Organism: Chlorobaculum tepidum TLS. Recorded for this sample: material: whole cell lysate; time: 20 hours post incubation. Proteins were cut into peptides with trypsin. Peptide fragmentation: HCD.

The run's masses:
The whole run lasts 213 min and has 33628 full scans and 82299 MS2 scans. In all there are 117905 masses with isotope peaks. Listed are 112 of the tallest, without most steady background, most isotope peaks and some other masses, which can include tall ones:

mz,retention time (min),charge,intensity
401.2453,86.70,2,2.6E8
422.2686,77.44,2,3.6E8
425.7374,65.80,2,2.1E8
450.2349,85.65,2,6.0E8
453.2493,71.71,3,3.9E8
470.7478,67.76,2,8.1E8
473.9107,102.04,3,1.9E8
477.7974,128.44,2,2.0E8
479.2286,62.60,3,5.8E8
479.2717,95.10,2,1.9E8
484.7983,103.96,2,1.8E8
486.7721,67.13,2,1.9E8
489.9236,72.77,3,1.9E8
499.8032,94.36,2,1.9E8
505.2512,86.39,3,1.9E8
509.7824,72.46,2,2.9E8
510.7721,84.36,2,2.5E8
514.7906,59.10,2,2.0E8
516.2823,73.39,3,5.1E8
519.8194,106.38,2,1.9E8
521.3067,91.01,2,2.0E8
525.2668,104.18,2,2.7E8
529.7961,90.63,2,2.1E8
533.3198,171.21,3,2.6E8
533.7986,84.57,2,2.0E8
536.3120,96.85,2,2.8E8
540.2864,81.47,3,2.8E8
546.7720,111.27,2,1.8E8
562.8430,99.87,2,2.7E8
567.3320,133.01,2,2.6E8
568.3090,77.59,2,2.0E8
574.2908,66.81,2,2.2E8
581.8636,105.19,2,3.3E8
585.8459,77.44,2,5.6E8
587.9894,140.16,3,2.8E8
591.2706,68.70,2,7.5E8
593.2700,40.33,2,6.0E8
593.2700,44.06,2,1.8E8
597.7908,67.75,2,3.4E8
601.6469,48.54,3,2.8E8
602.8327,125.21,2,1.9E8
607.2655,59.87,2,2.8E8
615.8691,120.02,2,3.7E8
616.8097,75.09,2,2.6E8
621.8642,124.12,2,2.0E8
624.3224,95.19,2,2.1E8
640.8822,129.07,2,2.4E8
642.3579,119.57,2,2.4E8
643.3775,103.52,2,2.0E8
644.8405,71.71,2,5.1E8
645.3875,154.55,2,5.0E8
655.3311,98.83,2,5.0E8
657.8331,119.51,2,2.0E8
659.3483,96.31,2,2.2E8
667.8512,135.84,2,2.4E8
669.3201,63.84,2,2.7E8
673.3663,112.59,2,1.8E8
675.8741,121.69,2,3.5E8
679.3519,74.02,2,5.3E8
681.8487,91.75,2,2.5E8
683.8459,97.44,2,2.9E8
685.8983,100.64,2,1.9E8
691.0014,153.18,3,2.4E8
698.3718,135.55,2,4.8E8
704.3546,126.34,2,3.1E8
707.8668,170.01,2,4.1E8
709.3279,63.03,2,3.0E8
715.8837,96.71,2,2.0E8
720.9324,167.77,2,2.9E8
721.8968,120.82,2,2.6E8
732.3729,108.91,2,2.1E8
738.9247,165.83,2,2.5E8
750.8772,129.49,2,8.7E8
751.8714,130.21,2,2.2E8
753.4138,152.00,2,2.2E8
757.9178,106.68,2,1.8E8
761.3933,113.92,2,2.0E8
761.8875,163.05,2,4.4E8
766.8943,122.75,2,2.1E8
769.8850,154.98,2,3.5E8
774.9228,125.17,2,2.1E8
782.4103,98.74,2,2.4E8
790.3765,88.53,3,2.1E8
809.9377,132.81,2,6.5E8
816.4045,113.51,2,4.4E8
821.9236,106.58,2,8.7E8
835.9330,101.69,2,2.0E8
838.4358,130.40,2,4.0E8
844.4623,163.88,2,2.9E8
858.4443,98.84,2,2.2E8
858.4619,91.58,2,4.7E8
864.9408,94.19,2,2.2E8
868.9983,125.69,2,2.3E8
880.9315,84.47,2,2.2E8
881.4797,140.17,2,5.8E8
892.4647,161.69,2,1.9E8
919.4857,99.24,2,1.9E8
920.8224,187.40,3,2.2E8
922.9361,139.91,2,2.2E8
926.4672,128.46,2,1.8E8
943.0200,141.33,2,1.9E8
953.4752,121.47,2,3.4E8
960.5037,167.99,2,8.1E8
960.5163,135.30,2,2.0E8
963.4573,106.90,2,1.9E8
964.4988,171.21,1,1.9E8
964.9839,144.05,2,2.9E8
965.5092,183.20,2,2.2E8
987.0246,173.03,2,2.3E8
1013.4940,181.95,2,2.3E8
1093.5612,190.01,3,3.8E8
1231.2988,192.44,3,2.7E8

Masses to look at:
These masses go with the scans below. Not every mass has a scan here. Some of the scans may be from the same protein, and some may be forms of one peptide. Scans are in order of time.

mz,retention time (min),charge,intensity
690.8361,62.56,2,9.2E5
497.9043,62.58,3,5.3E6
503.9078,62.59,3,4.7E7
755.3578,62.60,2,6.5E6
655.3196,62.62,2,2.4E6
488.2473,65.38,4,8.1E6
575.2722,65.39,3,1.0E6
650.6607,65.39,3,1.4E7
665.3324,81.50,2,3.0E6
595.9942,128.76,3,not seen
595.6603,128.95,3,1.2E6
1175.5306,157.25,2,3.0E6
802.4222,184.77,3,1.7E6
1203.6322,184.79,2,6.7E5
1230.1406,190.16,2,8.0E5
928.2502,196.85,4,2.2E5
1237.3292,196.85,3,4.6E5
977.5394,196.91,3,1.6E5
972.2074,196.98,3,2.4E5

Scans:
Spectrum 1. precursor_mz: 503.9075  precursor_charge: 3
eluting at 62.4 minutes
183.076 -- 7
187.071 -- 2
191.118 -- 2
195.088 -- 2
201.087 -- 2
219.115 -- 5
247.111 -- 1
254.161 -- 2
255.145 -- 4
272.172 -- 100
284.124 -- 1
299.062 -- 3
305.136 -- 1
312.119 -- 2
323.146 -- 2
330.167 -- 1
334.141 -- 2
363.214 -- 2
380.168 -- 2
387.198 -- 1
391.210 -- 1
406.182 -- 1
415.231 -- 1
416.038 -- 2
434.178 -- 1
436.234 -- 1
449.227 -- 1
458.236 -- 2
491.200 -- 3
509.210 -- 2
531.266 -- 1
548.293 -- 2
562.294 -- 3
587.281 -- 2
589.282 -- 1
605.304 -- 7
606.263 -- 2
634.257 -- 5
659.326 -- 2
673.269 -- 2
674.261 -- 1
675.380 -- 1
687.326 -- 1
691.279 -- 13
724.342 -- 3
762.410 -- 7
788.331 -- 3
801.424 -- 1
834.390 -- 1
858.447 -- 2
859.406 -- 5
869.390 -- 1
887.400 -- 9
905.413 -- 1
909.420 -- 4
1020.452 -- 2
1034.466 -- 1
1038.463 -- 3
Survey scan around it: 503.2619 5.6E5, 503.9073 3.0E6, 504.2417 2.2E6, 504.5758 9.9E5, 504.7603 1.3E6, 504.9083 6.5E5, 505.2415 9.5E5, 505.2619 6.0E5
Annotation: y2 +PR (272.172), y3 +D (387.198), y4 +A (458.236), y5 +F (605.304), y7 +PV (801.424), y8 +G (858.447), b2 +EA (201.087), b9 (905.413), y2-18 (254.161), y2-17 (255.145), b2-18 (183.076), b3-18 (312.119), b6-18 (634.257), b7-18 (691.279), b8-18 (788.331), b9-18 (887.400), b10-18 (1034.466), int EG (187.071), int HG (195.088), int ADP (284.124), int GQH (323.146), int GQHG (380.168), int HGPV (391.210), int PVFA (415.231)
Peptide candidates:
1. EAEGQHGPVFADPR (99%)
From: NADH dehydrogenase I, subunit 5 (ndhF, Q8KEB5)
Further peaks fit a co-eluting peptide: M[+15.9949]VSISNVSR [z=2] - b2 (247.111), b3 (334.141), y5 (562.294), y6 (675.380), y7 (762.410)

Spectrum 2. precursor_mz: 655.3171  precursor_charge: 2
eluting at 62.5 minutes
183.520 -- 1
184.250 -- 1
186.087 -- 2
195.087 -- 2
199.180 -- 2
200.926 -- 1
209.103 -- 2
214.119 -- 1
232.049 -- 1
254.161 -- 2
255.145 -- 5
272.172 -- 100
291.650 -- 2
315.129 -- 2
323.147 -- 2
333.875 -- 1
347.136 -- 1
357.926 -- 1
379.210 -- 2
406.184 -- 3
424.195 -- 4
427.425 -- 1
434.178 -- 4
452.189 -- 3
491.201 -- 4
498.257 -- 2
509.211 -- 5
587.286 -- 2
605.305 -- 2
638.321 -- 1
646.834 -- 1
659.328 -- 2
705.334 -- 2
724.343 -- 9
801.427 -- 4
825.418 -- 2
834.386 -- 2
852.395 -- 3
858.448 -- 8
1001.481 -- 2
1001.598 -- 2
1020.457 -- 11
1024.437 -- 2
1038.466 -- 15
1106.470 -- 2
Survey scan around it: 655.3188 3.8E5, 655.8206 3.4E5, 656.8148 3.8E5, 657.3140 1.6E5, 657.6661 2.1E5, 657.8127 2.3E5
Against scan 1, this peptide measures about 200.08 Da lighter. Shared peaks include that scan's y2, y5, y7 and y8. Moved by the same mass: scan 1's b9 to 705.334 (b7 here).
Annotation: y2 +PR (272.172), y5 +FAD (605.305), y7 +PV (801.427), y8 +G (858.448), y9(2+) +H (498.257), b3 +EGQ (315.129), b4 +H (452.189), b5 +G (509.211), b7 +PV (705.334), b8 +F (852.395), b10 +AD (1038.466), y2-18 (254.161), y2-17 (255.145), b4-18 (434.178), b5-18 (491.201), b8-18 (834.386), b10-18 (1020.457), a4 (424.195), int GQ (186.087), int HG (195.087), int GQH (323.147)
Peptide candidates:
1. EGQHGPVFADPR (99%)
From: NADH dehydrogenase I, subunit 5 (ndhF, Q8KEB5)

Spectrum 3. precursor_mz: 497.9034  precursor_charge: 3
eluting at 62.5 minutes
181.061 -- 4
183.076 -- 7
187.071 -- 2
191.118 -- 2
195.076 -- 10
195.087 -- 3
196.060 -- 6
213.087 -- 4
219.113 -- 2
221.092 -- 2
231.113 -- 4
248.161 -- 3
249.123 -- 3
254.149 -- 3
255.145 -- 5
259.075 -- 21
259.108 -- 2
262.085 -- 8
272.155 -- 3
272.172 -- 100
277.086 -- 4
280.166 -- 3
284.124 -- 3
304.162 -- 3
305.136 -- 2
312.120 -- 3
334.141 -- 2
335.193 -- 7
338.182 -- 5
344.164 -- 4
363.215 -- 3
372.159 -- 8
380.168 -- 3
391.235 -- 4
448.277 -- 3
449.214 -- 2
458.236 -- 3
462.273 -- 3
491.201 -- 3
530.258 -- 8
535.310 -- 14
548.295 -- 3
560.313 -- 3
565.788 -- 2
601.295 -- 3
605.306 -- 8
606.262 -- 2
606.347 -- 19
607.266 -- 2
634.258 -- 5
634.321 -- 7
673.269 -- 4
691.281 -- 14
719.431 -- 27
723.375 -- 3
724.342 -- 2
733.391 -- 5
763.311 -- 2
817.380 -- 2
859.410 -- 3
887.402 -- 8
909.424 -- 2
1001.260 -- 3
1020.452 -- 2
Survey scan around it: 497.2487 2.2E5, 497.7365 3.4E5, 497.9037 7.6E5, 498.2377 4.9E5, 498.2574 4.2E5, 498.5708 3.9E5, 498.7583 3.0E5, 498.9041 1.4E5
Compared with scan 1, the neutral mass is about 18.01 Da lighter. Shared peaks include that scan's y2, y4 and y5. Shifted by that mass: scan 1's b2 to 183.076, b9 to 887.402.
Annotation: y2 +PR (272.172), y4 +AD (458.236), y5 +F (605.306), b2 +[-18.0106]-EA (183.076), b3 +E (312.120), b6 +GQH (634.258), b7 +G (691.281), b9 +PV (887.402), y2-17 (255.145), b7-18 (673.269), a3 (284.124), a6 (606.262), a9 (859.410), int GPV (254.149), int FAD (334.141), int GQHG (380.168), int PVFAD (530.258)
Peptide candidates:
1. [-18.0106]-EAEGQHGPVFADPR (70%)
From: NADH dehydrogenase I, subunit 5 (ndhF, Q8KEB5), if the peptide is right

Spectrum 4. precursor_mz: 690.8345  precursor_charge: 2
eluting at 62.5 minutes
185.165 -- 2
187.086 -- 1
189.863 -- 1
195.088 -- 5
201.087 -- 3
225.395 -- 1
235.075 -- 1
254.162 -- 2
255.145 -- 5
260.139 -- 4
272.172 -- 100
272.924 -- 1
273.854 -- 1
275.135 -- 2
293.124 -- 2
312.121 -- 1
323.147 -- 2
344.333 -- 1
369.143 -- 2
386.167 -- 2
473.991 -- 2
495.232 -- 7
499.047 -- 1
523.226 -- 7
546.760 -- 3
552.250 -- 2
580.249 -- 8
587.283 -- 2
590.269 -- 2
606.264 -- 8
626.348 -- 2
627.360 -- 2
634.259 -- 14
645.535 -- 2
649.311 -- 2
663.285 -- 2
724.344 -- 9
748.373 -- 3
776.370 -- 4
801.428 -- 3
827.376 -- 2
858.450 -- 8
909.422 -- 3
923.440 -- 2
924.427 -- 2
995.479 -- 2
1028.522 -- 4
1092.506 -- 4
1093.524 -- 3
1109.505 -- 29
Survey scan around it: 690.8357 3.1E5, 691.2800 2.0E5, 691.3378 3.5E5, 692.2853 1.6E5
Relative to scan 2, the neutral mass is about 71.03 Da heavier. The peaks in common include that scan's y2, y7 and y8. Moved by the same mass: scan 2's b3 to 386.167 (b4 here), b4 to 523.226 (b5 here), b5 to 580.249 (b6 here), b7 to 776.370 (b8 here), b8 to 923.440 (b9 here).
Annotation: y2 +PR (272.172), y7 (801.428), y8 +G (858.450), b2 +AE (201.087), b4 +GQ (386.167), b5 +H (523.226), b6 +G (580.249), b8 +PV (776.370), b9 +F (923.440), b11 +AD (1109.505), y2-18 (254.162), y2-17 (255.145), b4-17 (369.143), a5 (495.232), a8 (748.373), int HG (195.088), int GQH (323.147)
Peptide candidates:
1. AEGQHGPVFADPR (99%)
From: NADH dehydrogenase I, subunit 5 (ndhF, Q8KEB5)

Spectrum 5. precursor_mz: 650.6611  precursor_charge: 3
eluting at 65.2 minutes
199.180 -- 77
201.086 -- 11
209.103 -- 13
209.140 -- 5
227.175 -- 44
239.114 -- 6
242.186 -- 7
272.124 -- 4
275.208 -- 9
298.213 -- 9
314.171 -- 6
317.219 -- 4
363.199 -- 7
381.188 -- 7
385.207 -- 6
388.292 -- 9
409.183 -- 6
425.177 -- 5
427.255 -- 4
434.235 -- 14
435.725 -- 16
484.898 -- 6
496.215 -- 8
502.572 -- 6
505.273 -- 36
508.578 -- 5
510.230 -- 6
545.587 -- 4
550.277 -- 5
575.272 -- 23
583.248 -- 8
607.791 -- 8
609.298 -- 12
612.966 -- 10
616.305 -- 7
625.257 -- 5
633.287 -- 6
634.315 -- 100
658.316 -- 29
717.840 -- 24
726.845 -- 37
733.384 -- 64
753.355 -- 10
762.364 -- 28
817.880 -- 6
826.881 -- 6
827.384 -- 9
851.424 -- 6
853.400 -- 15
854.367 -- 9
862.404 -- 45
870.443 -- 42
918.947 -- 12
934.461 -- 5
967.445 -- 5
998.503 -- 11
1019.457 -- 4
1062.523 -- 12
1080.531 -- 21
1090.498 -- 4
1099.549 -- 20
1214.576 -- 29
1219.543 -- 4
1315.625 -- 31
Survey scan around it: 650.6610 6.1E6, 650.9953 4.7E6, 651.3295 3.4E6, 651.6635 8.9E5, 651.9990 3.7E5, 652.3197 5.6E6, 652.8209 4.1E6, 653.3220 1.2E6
Annotation: y3 +TSR (363.199), y4 +A (434.235), y5 +A (505.273), y6 +E (634.315), y7 +V (733.384), y8 +H (870.443), y8(2+) (435.725), y9 +Q (998.503), y10 +T (1099.549), y10(2+) (550.277), y11 +D (1214.576), y11(2+) (607.791), y12 +T (1315.625), y12(2+) (658.316), y13(2+) +H (726.845), y14(2+) +A (762.364), y15(2+) +E (826.881), y16(2+) +A (862.404), y16(3+) (575.272), y17(2+) +L (918.947), y17(3+) (612.966), b2 +LL (227.175), b3 +A (298.213), b4 +E (427.255), b8 (851.424), b10 +TQ (1080.531), b11(2+) +H (609.298), y6-18 (616.305), y13-18(2+) (717.840), y14-18(2+) (753.355), y15-18(2+) (817.880), b9-18 (934.461), b10-18 (1062.523), a2 (199.180), int AE (201.086), int AH (209.103), int HT (239.114), int AEA (272.124), int LAE (314.171), int LAEA (385.207), int AEAH (409.183), int AHTD (425.177), y15(2+) M+1 (827.384)
Peptide candidates:
1. LLAEAHTDTQHVEAATSR (99%)
From: NADH dehydrogenase I, subunit 5 (ndhF, Q8KEB5)

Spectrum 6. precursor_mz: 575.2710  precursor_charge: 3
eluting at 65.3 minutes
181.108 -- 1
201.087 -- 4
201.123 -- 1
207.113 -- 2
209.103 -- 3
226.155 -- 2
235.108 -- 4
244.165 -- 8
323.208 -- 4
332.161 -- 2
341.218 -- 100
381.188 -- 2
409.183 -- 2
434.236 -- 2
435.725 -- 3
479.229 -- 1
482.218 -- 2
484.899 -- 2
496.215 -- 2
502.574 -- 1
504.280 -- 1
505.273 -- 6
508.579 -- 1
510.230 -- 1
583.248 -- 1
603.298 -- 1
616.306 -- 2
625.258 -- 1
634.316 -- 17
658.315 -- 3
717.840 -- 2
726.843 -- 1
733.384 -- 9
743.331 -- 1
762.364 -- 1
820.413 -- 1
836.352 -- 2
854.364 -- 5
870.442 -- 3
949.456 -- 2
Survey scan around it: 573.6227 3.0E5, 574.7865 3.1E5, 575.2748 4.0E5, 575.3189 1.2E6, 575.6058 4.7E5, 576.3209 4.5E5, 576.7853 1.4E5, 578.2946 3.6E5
Against scan 5, the neutral mass is about 226.17 Da lighter. The two peak together, so the shorter may have broken off the longer in the ion source. Shared peaks include scan 5's y5, y6, y7, y8, y8(2+), y12(2+), y13(2+) and y14(2+). Moved by the same mass, divided by the ion's charge: that scan's b4 to 201.087 (b2 here), b8 to 625.258 (b6 here), b10 to 854.364 (b8 here), b11(2+) to 496.215 (b9(2+) here).
Annotation: y4 (434.236), y5 +A (505.273), y6 +E (634.316), y7 +V (733.384), y8 +H (870.442), y8(2+) (435.725), y12(2+) (658.315), y13(2+) +H (726.843), y13(3+) (484.899), y14(2+) +A (762.364), y14(3+) (508.579), b2 +AE (201.087), b4 +AH (409.183), b5 +T (510.230), b6 +D (625.258), b8 +TQ (854.364), b9(2+) +H (496.215), y6-18 (616.306), y13-18(2+) (717.840), b8-18 (836.352), a4 (381.188)
Peptide candidates:
1. AEAHTDTQHVEAATSR (99%)
From: NADH dehydrogenase I, subunit 5 (ndhF, Q8KEB5)

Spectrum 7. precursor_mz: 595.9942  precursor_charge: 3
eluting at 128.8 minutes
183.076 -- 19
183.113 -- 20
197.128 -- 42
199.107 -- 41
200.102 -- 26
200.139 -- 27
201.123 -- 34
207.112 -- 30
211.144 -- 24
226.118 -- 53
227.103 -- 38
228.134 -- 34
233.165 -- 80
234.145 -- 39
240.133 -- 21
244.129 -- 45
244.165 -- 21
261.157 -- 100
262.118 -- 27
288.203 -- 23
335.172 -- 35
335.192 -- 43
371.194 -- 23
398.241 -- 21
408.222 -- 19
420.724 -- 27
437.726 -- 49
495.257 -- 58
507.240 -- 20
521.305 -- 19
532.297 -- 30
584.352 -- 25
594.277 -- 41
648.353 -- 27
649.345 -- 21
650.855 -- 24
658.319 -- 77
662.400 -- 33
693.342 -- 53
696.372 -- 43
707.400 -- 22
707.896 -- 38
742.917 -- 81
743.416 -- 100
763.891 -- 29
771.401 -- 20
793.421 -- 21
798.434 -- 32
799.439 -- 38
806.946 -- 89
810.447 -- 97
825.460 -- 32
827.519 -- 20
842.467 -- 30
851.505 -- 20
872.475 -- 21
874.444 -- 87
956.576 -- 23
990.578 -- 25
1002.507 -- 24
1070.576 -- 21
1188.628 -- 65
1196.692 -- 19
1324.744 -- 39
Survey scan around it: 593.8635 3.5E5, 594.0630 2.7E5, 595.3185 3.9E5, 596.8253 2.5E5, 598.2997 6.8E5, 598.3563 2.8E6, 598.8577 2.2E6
Annotation: y2 +NK (261.157), y3 +F (408.222), y4 +S (495.257), y5 +Y (658.319), y6 +L (771.401), y10(2+) (650.855), y11(2+) +I (707.400), y12(2+) +A (742.917), y13(2+) +Q (806.946), y14(2+) +A (842.467), b8 (851.505), y2-17 (244.129), y13-17(2+) (798.434), y11(2+) M+1 (707.896), y12(2+) M+1 (743.416)
Peptide candidates:
1. TAQAIRPLYLYSFNK selected as M+1 (99%)
From: NADH dehydrogenase I, subunit 5 (ndhF, Q8KEB5)

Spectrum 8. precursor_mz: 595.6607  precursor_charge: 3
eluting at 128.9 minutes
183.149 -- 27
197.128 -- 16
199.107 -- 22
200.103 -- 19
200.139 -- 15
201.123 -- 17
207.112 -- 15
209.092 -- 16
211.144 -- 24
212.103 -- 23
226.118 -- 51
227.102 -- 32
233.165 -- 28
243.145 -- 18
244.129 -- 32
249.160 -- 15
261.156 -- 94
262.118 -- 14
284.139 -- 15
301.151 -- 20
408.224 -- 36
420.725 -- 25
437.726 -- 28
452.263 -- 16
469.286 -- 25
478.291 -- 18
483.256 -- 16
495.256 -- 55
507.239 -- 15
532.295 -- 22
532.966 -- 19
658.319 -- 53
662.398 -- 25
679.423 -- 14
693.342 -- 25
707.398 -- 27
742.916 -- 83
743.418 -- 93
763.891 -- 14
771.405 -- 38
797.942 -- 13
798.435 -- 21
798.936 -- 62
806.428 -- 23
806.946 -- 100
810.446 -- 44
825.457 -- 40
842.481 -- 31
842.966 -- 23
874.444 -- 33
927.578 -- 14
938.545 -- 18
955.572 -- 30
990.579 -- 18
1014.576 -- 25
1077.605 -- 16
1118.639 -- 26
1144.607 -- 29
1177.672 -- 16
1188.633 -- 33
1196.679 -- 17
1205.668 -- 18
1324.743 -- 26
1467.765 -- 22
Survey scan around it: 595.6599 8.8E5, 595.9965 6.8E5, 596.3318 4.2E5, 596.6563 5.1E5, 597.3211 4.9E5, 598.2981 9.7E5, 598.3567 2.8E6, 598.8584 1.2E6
Annotation: y2 +NK (261.156), y3 +F (408.224), y4 +S (495.256), y5 +Y (658.319), y6 +L (771.405), y9 +PLY (1144.607), y11(2+) +IR (707.398), y12(2+) +A (742.916), y13(2+) +Q (806.946), b3 +TAQ (301.151), b9 (1014.576), y2-18 (243.145), y2-17 (244.129), y13-18(2+) (797.942), y13-17(2+) (798.435), int QAIR (469.286), y12(2+) M+1 (743.418)
Peptide candidates:
1. TAQAIRPLYLYSFNK (99%)
From: NADH dehydrogenase I, subunit 5 (ndhF, Q8KEB5)

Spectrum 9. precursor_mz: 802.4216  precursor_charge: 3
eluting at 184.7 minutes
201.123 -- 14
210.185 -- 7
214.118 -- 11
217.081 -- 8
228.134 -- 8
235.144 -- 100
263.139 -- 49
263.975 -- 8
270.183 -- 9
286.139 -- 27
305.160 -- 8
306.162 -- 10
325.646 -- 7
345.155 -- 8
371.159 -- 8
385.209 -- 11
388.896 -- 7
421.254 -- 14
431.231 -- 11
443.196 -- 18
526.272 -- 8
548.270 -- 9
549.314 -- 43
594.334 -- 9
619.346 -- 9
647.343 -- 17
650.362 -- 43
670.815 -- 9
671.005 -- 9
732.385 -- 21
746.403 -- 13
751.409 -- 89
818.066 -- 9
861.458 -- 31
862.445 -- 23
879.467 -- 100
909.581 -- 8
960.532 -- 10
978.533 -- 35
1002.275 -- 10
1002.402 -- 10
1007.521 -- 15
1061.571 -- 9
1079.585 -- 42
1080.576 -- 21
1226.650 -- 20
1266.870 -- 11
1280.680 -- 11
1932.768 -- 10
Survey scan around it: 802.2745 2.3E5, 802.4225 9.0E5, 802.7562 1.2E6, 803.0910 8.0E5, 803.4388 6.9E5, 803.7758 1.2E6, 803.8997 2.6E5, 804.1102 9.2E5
Annotation: y3 +VFR (421.254), y5 +GA (549.314), y6 +T (650.362), y7 +T (751.409), y8 +Q (879.467), y9 +V (978.533), y10 +T (1079.585), y11 +F (1226.650), b2 +YV (263.139), b6 (647.343), b7 +V (746.403), b9 +NF (1007.521), y2-17 (305.160), y8-18 (861.458), y8-17 (862.445), y8-18(2+) (431.231), y9-18 (960.532), y10-18 (1061.571), a2 (235.144), a6 (619.346), int TV (201.123), int VN (214.118), int VQ (228.134), int GLV (270.183), int DGL (286.139), int VDGL (385.209)
Peptide candidates:
1. YVVDGLVNFTAFTVQTTGAVFR (99%)
From: NADH dehydrogenase I, subunit 5 (ndhF, Q8KEB5)

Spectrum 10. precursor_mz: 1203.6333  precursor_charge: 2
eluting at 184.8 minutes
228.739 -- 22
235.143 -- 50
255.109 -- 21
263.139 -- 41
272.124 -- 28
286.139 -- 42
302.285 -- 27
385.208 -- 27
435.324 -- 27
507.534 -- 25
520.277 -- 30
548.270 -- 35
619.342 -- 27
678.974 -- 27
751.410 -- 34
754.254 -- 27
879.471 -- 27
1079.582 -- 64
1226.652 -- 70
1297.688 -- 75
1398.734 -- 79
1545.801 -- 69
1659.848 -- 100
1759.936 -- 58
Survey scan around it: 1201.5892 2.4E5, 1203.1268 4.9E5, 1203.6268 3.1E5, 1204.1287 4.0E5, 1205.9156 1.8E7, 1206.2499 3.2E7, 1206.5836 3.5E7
Annotation: y7 (751.410), y8 +Q (879.471), y10 +TV (1079.582), y11 +F (1226.652), y12 +A (1297.688), y13 +T (1398.734), y14 +F (1545.801), y15 +N (1659.848), b2 +YV (263.139), a2 (235.143), int VDG (272.124), int DGL (286.139), int VDGL (385.208)
Peptide candidates:
1. YVVDGLVNFTAFTVQTTGAVFR selected as M+1 (90%)
From: NADH dehydrogenase I, subunit 5 (ndhF, Q8KEB5)

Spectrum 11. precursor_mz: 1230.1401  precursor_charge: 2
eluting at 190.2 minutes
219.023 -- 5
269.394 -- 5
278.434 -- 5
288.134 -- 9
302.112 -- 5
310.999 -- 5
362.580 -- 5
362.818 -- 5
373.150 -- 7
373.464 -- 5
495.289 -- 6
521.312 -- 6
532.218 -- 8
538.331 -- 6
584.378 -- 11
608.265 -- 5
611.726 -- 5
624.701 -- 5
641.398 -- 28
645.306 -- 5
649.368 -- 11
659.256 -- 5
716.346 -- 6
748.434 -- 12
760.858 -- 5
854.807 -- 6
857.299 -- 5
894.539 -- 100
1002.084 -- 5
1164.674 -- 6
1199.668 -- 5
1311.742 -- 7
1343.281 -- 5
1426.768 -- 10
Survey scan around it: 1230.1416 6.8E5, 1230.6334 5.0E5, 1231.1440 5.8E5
Annotation: y5 (584.378), y6 +G (641.398), y9 +PGV (894.539), y12 +GNV (1164.674), y13 +F (1311.742), y14 +D (1426.768), b6-18 (716.346), int TW (288.134), int WD (302.112), int AWD (373.150)
Peptide candidates:
1. LAWDFTWLDFGNVPGVGPLQVK (90%)
From: NADH dehydrogenase I, subunit 5 (ndhF, Q8KEB5)

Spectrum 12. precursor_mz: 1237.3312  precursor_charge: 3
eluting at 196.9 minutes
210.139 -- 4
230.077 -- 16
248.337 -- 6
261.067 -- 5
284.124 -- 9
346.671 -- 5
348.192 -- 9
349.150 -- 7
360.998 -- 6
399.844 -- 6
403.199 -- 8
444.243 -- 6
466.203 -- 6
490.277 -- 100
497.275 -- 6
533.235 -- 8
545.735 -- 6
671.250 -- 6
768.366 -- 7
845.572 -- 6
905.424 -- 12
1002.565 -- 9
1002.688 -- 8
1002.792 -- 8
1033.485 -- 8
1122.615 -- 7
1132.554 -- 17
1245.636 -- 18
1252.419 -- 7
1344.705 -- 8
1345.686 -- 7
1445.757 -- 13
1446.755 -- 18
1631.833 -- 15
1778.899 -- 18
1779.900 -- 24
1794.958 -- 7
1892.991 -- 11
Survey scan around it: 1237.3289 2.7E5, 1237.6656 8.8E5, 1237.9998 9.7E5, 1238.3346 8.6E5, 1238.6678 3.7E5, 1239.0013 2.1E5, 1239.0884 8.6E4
Annotation: y4 (490.277), y6 +YD (768.366), y7 +H (905.424), y8 +Q (1033.485), y9 +V (1132.554), y10 +I (1245.636), y11 +V (1344.705), y12 +T (1445.757), y13 +W (1631.833), y14 +F (1778.899), b3 +GGD (230.077), b6 +FVG (533.235), int DPA (284.124), int ALY (348.192), y12 M+1 (1446.755), y14 M+1 (1779.900)
Peptide candidates:
1. GGDFVGVGLLGTTLAIALYIFWTVIVQHYDPAFR (90%)
From: NADH dehydrogenase I, subunit 5 (ndhF, Q8KEB5)

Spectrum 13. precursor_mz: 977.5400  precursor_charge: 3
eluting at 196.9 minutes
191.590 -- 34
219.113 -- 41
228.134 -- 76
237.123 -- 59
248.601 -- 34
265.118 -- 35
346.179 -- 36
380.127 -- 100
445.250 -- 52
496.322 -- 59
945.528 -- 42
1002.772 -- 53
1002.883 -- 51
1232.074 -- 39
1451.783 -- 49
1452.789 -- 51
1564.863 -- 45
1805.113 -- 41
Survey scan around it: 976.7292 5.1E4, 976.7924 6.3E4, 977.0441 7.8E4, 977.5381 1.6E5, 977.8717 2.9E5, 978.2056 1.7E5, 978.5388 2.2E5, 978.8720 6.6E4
Annotation: y4 (496.322), y12 (1451.783), y13 +L (1564.863), b2 +VQ (228.134), int VM[+15.9949]V (346.179), int VM[+15.9949]VV (445.250), y12 M+1 (1452.789)
Peptide candidates:
1. VQTYLVM[+15.9949]VVFAVLGWFALYFAHLVK (60%)
From: NADH dehydrogenase I, subunit 5 (ndhF, Q8KEB5), if the peptide is right

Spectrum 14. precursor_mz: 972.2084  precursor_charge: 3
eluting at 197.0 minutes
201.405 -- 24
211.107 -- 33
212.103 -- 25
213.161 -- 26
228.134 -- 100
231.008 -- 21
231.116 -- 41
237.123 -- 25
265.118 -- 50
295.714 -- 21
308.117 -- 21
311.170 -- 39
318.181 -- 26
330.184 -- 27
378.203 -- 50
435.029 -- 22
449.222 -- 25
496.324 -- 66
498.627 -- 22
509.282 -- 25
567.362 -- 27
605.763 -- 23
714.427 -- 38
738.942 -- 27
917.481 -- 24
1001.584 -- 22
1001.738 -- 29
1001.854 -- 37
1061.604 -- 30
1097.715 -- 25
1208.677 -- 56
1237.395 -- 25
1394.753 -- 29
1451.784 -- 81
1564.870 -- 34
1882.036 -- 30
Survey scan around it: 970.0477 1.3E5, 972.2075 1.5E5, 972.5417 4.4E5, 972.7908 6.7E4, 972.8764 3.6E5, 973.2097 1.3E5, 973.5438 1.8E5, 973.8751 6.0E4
Annotation: y4 (496.324), y5 +A (567.362), y6 +F (714.427), y9 +ALY (1061.604), y10 +F (1208.677), y11 +W (1394.753), y12 +G (1451.784), y13 +L (1564.870), y16 +FAV (1882.036), b2 +VQ (228.134), b2-17 (211.107), b3-18 (311.170), b8-17 (917.481), int LV (213.161), int VM (231.116), int TY-28 (237.123), int TY (265.118), int VFA (318.181), int VMV (330.184), int TYL (378.203)
Peptide candidates:
1. VQTYLVMVVFAVLGWFALYFAHLVK (90%)
From: NADH dehydrogenase I, subunit 5 (ndhF, Q8KEB5)

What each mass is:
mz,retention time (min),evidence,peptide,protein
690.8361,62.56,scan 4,AEGQHGPVFADPR,ndhF
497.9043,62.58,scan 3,[-18.0106]-EAEGQHGPVFADPR (uncertain),"ndhF, if the peptide is right"
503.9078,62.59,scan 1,EAEGQHGPVFADPR,ndhF
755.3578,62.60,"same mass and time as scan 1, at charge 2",EAEGQHGPVFADPR,ndhF
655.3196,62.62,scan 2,EGQHGPVFADPR,ndhF
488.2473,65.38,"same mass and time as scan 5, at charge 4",LLAEAHTDTQHVEAATSR,ndhF
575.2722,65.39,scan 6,AEAHTDTQHVEAATSR,ndhF
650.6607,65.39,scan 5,LLAEAHTDTQHVEAATSR,ndhF
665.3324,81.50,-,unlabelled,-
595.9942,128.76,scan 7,TAQAIRPLYLYSFNK selected as M+1,ndhF
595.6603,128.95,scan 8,TAQAIRPLYLYSFNK,ndhF
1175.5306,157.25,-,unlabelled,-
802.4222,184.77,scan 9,YVVDGLVNFTAFTVQTTGAVFR,ndhF
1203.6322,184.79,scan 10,YVVDGLVNFTAFTVQTTGAVFR selected as M+1,ndhF
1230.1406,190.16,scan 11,LAWDFTWLDFGNVPGVGPLQVK,ndhF
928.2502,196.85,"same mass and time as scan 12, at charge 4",GGDFVGVGLLGTTLAIALYIFWTVIVQHYDPAFR,ndhF
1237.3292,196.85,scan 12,GGDFVGVGLLGTTLAIALYIFWTVIVQHYDPAFR,ndhF
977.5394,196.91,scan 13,VQTYLVM[+15.9949]VVFAVLGWFALYFAHLVK (uncertain),"ndhF, if the peptide is right"
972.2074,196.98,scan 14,VQTYLVMVVFAVLGWFALYFAHLVK,ndhF

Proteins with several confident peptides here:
- Scans 1, 2, 4, 5, 6, 7, 8, 9, 10, 11, 12 and 14: 10 peptides of NADH dehydrogenase I, subunit 5 (ndhF, Q8KEB5). These scans cover residues 33-88, 560-591, 635-649, 703-724 and 731-755 of its 755 residues. Scans 3 and 13 may belong here too.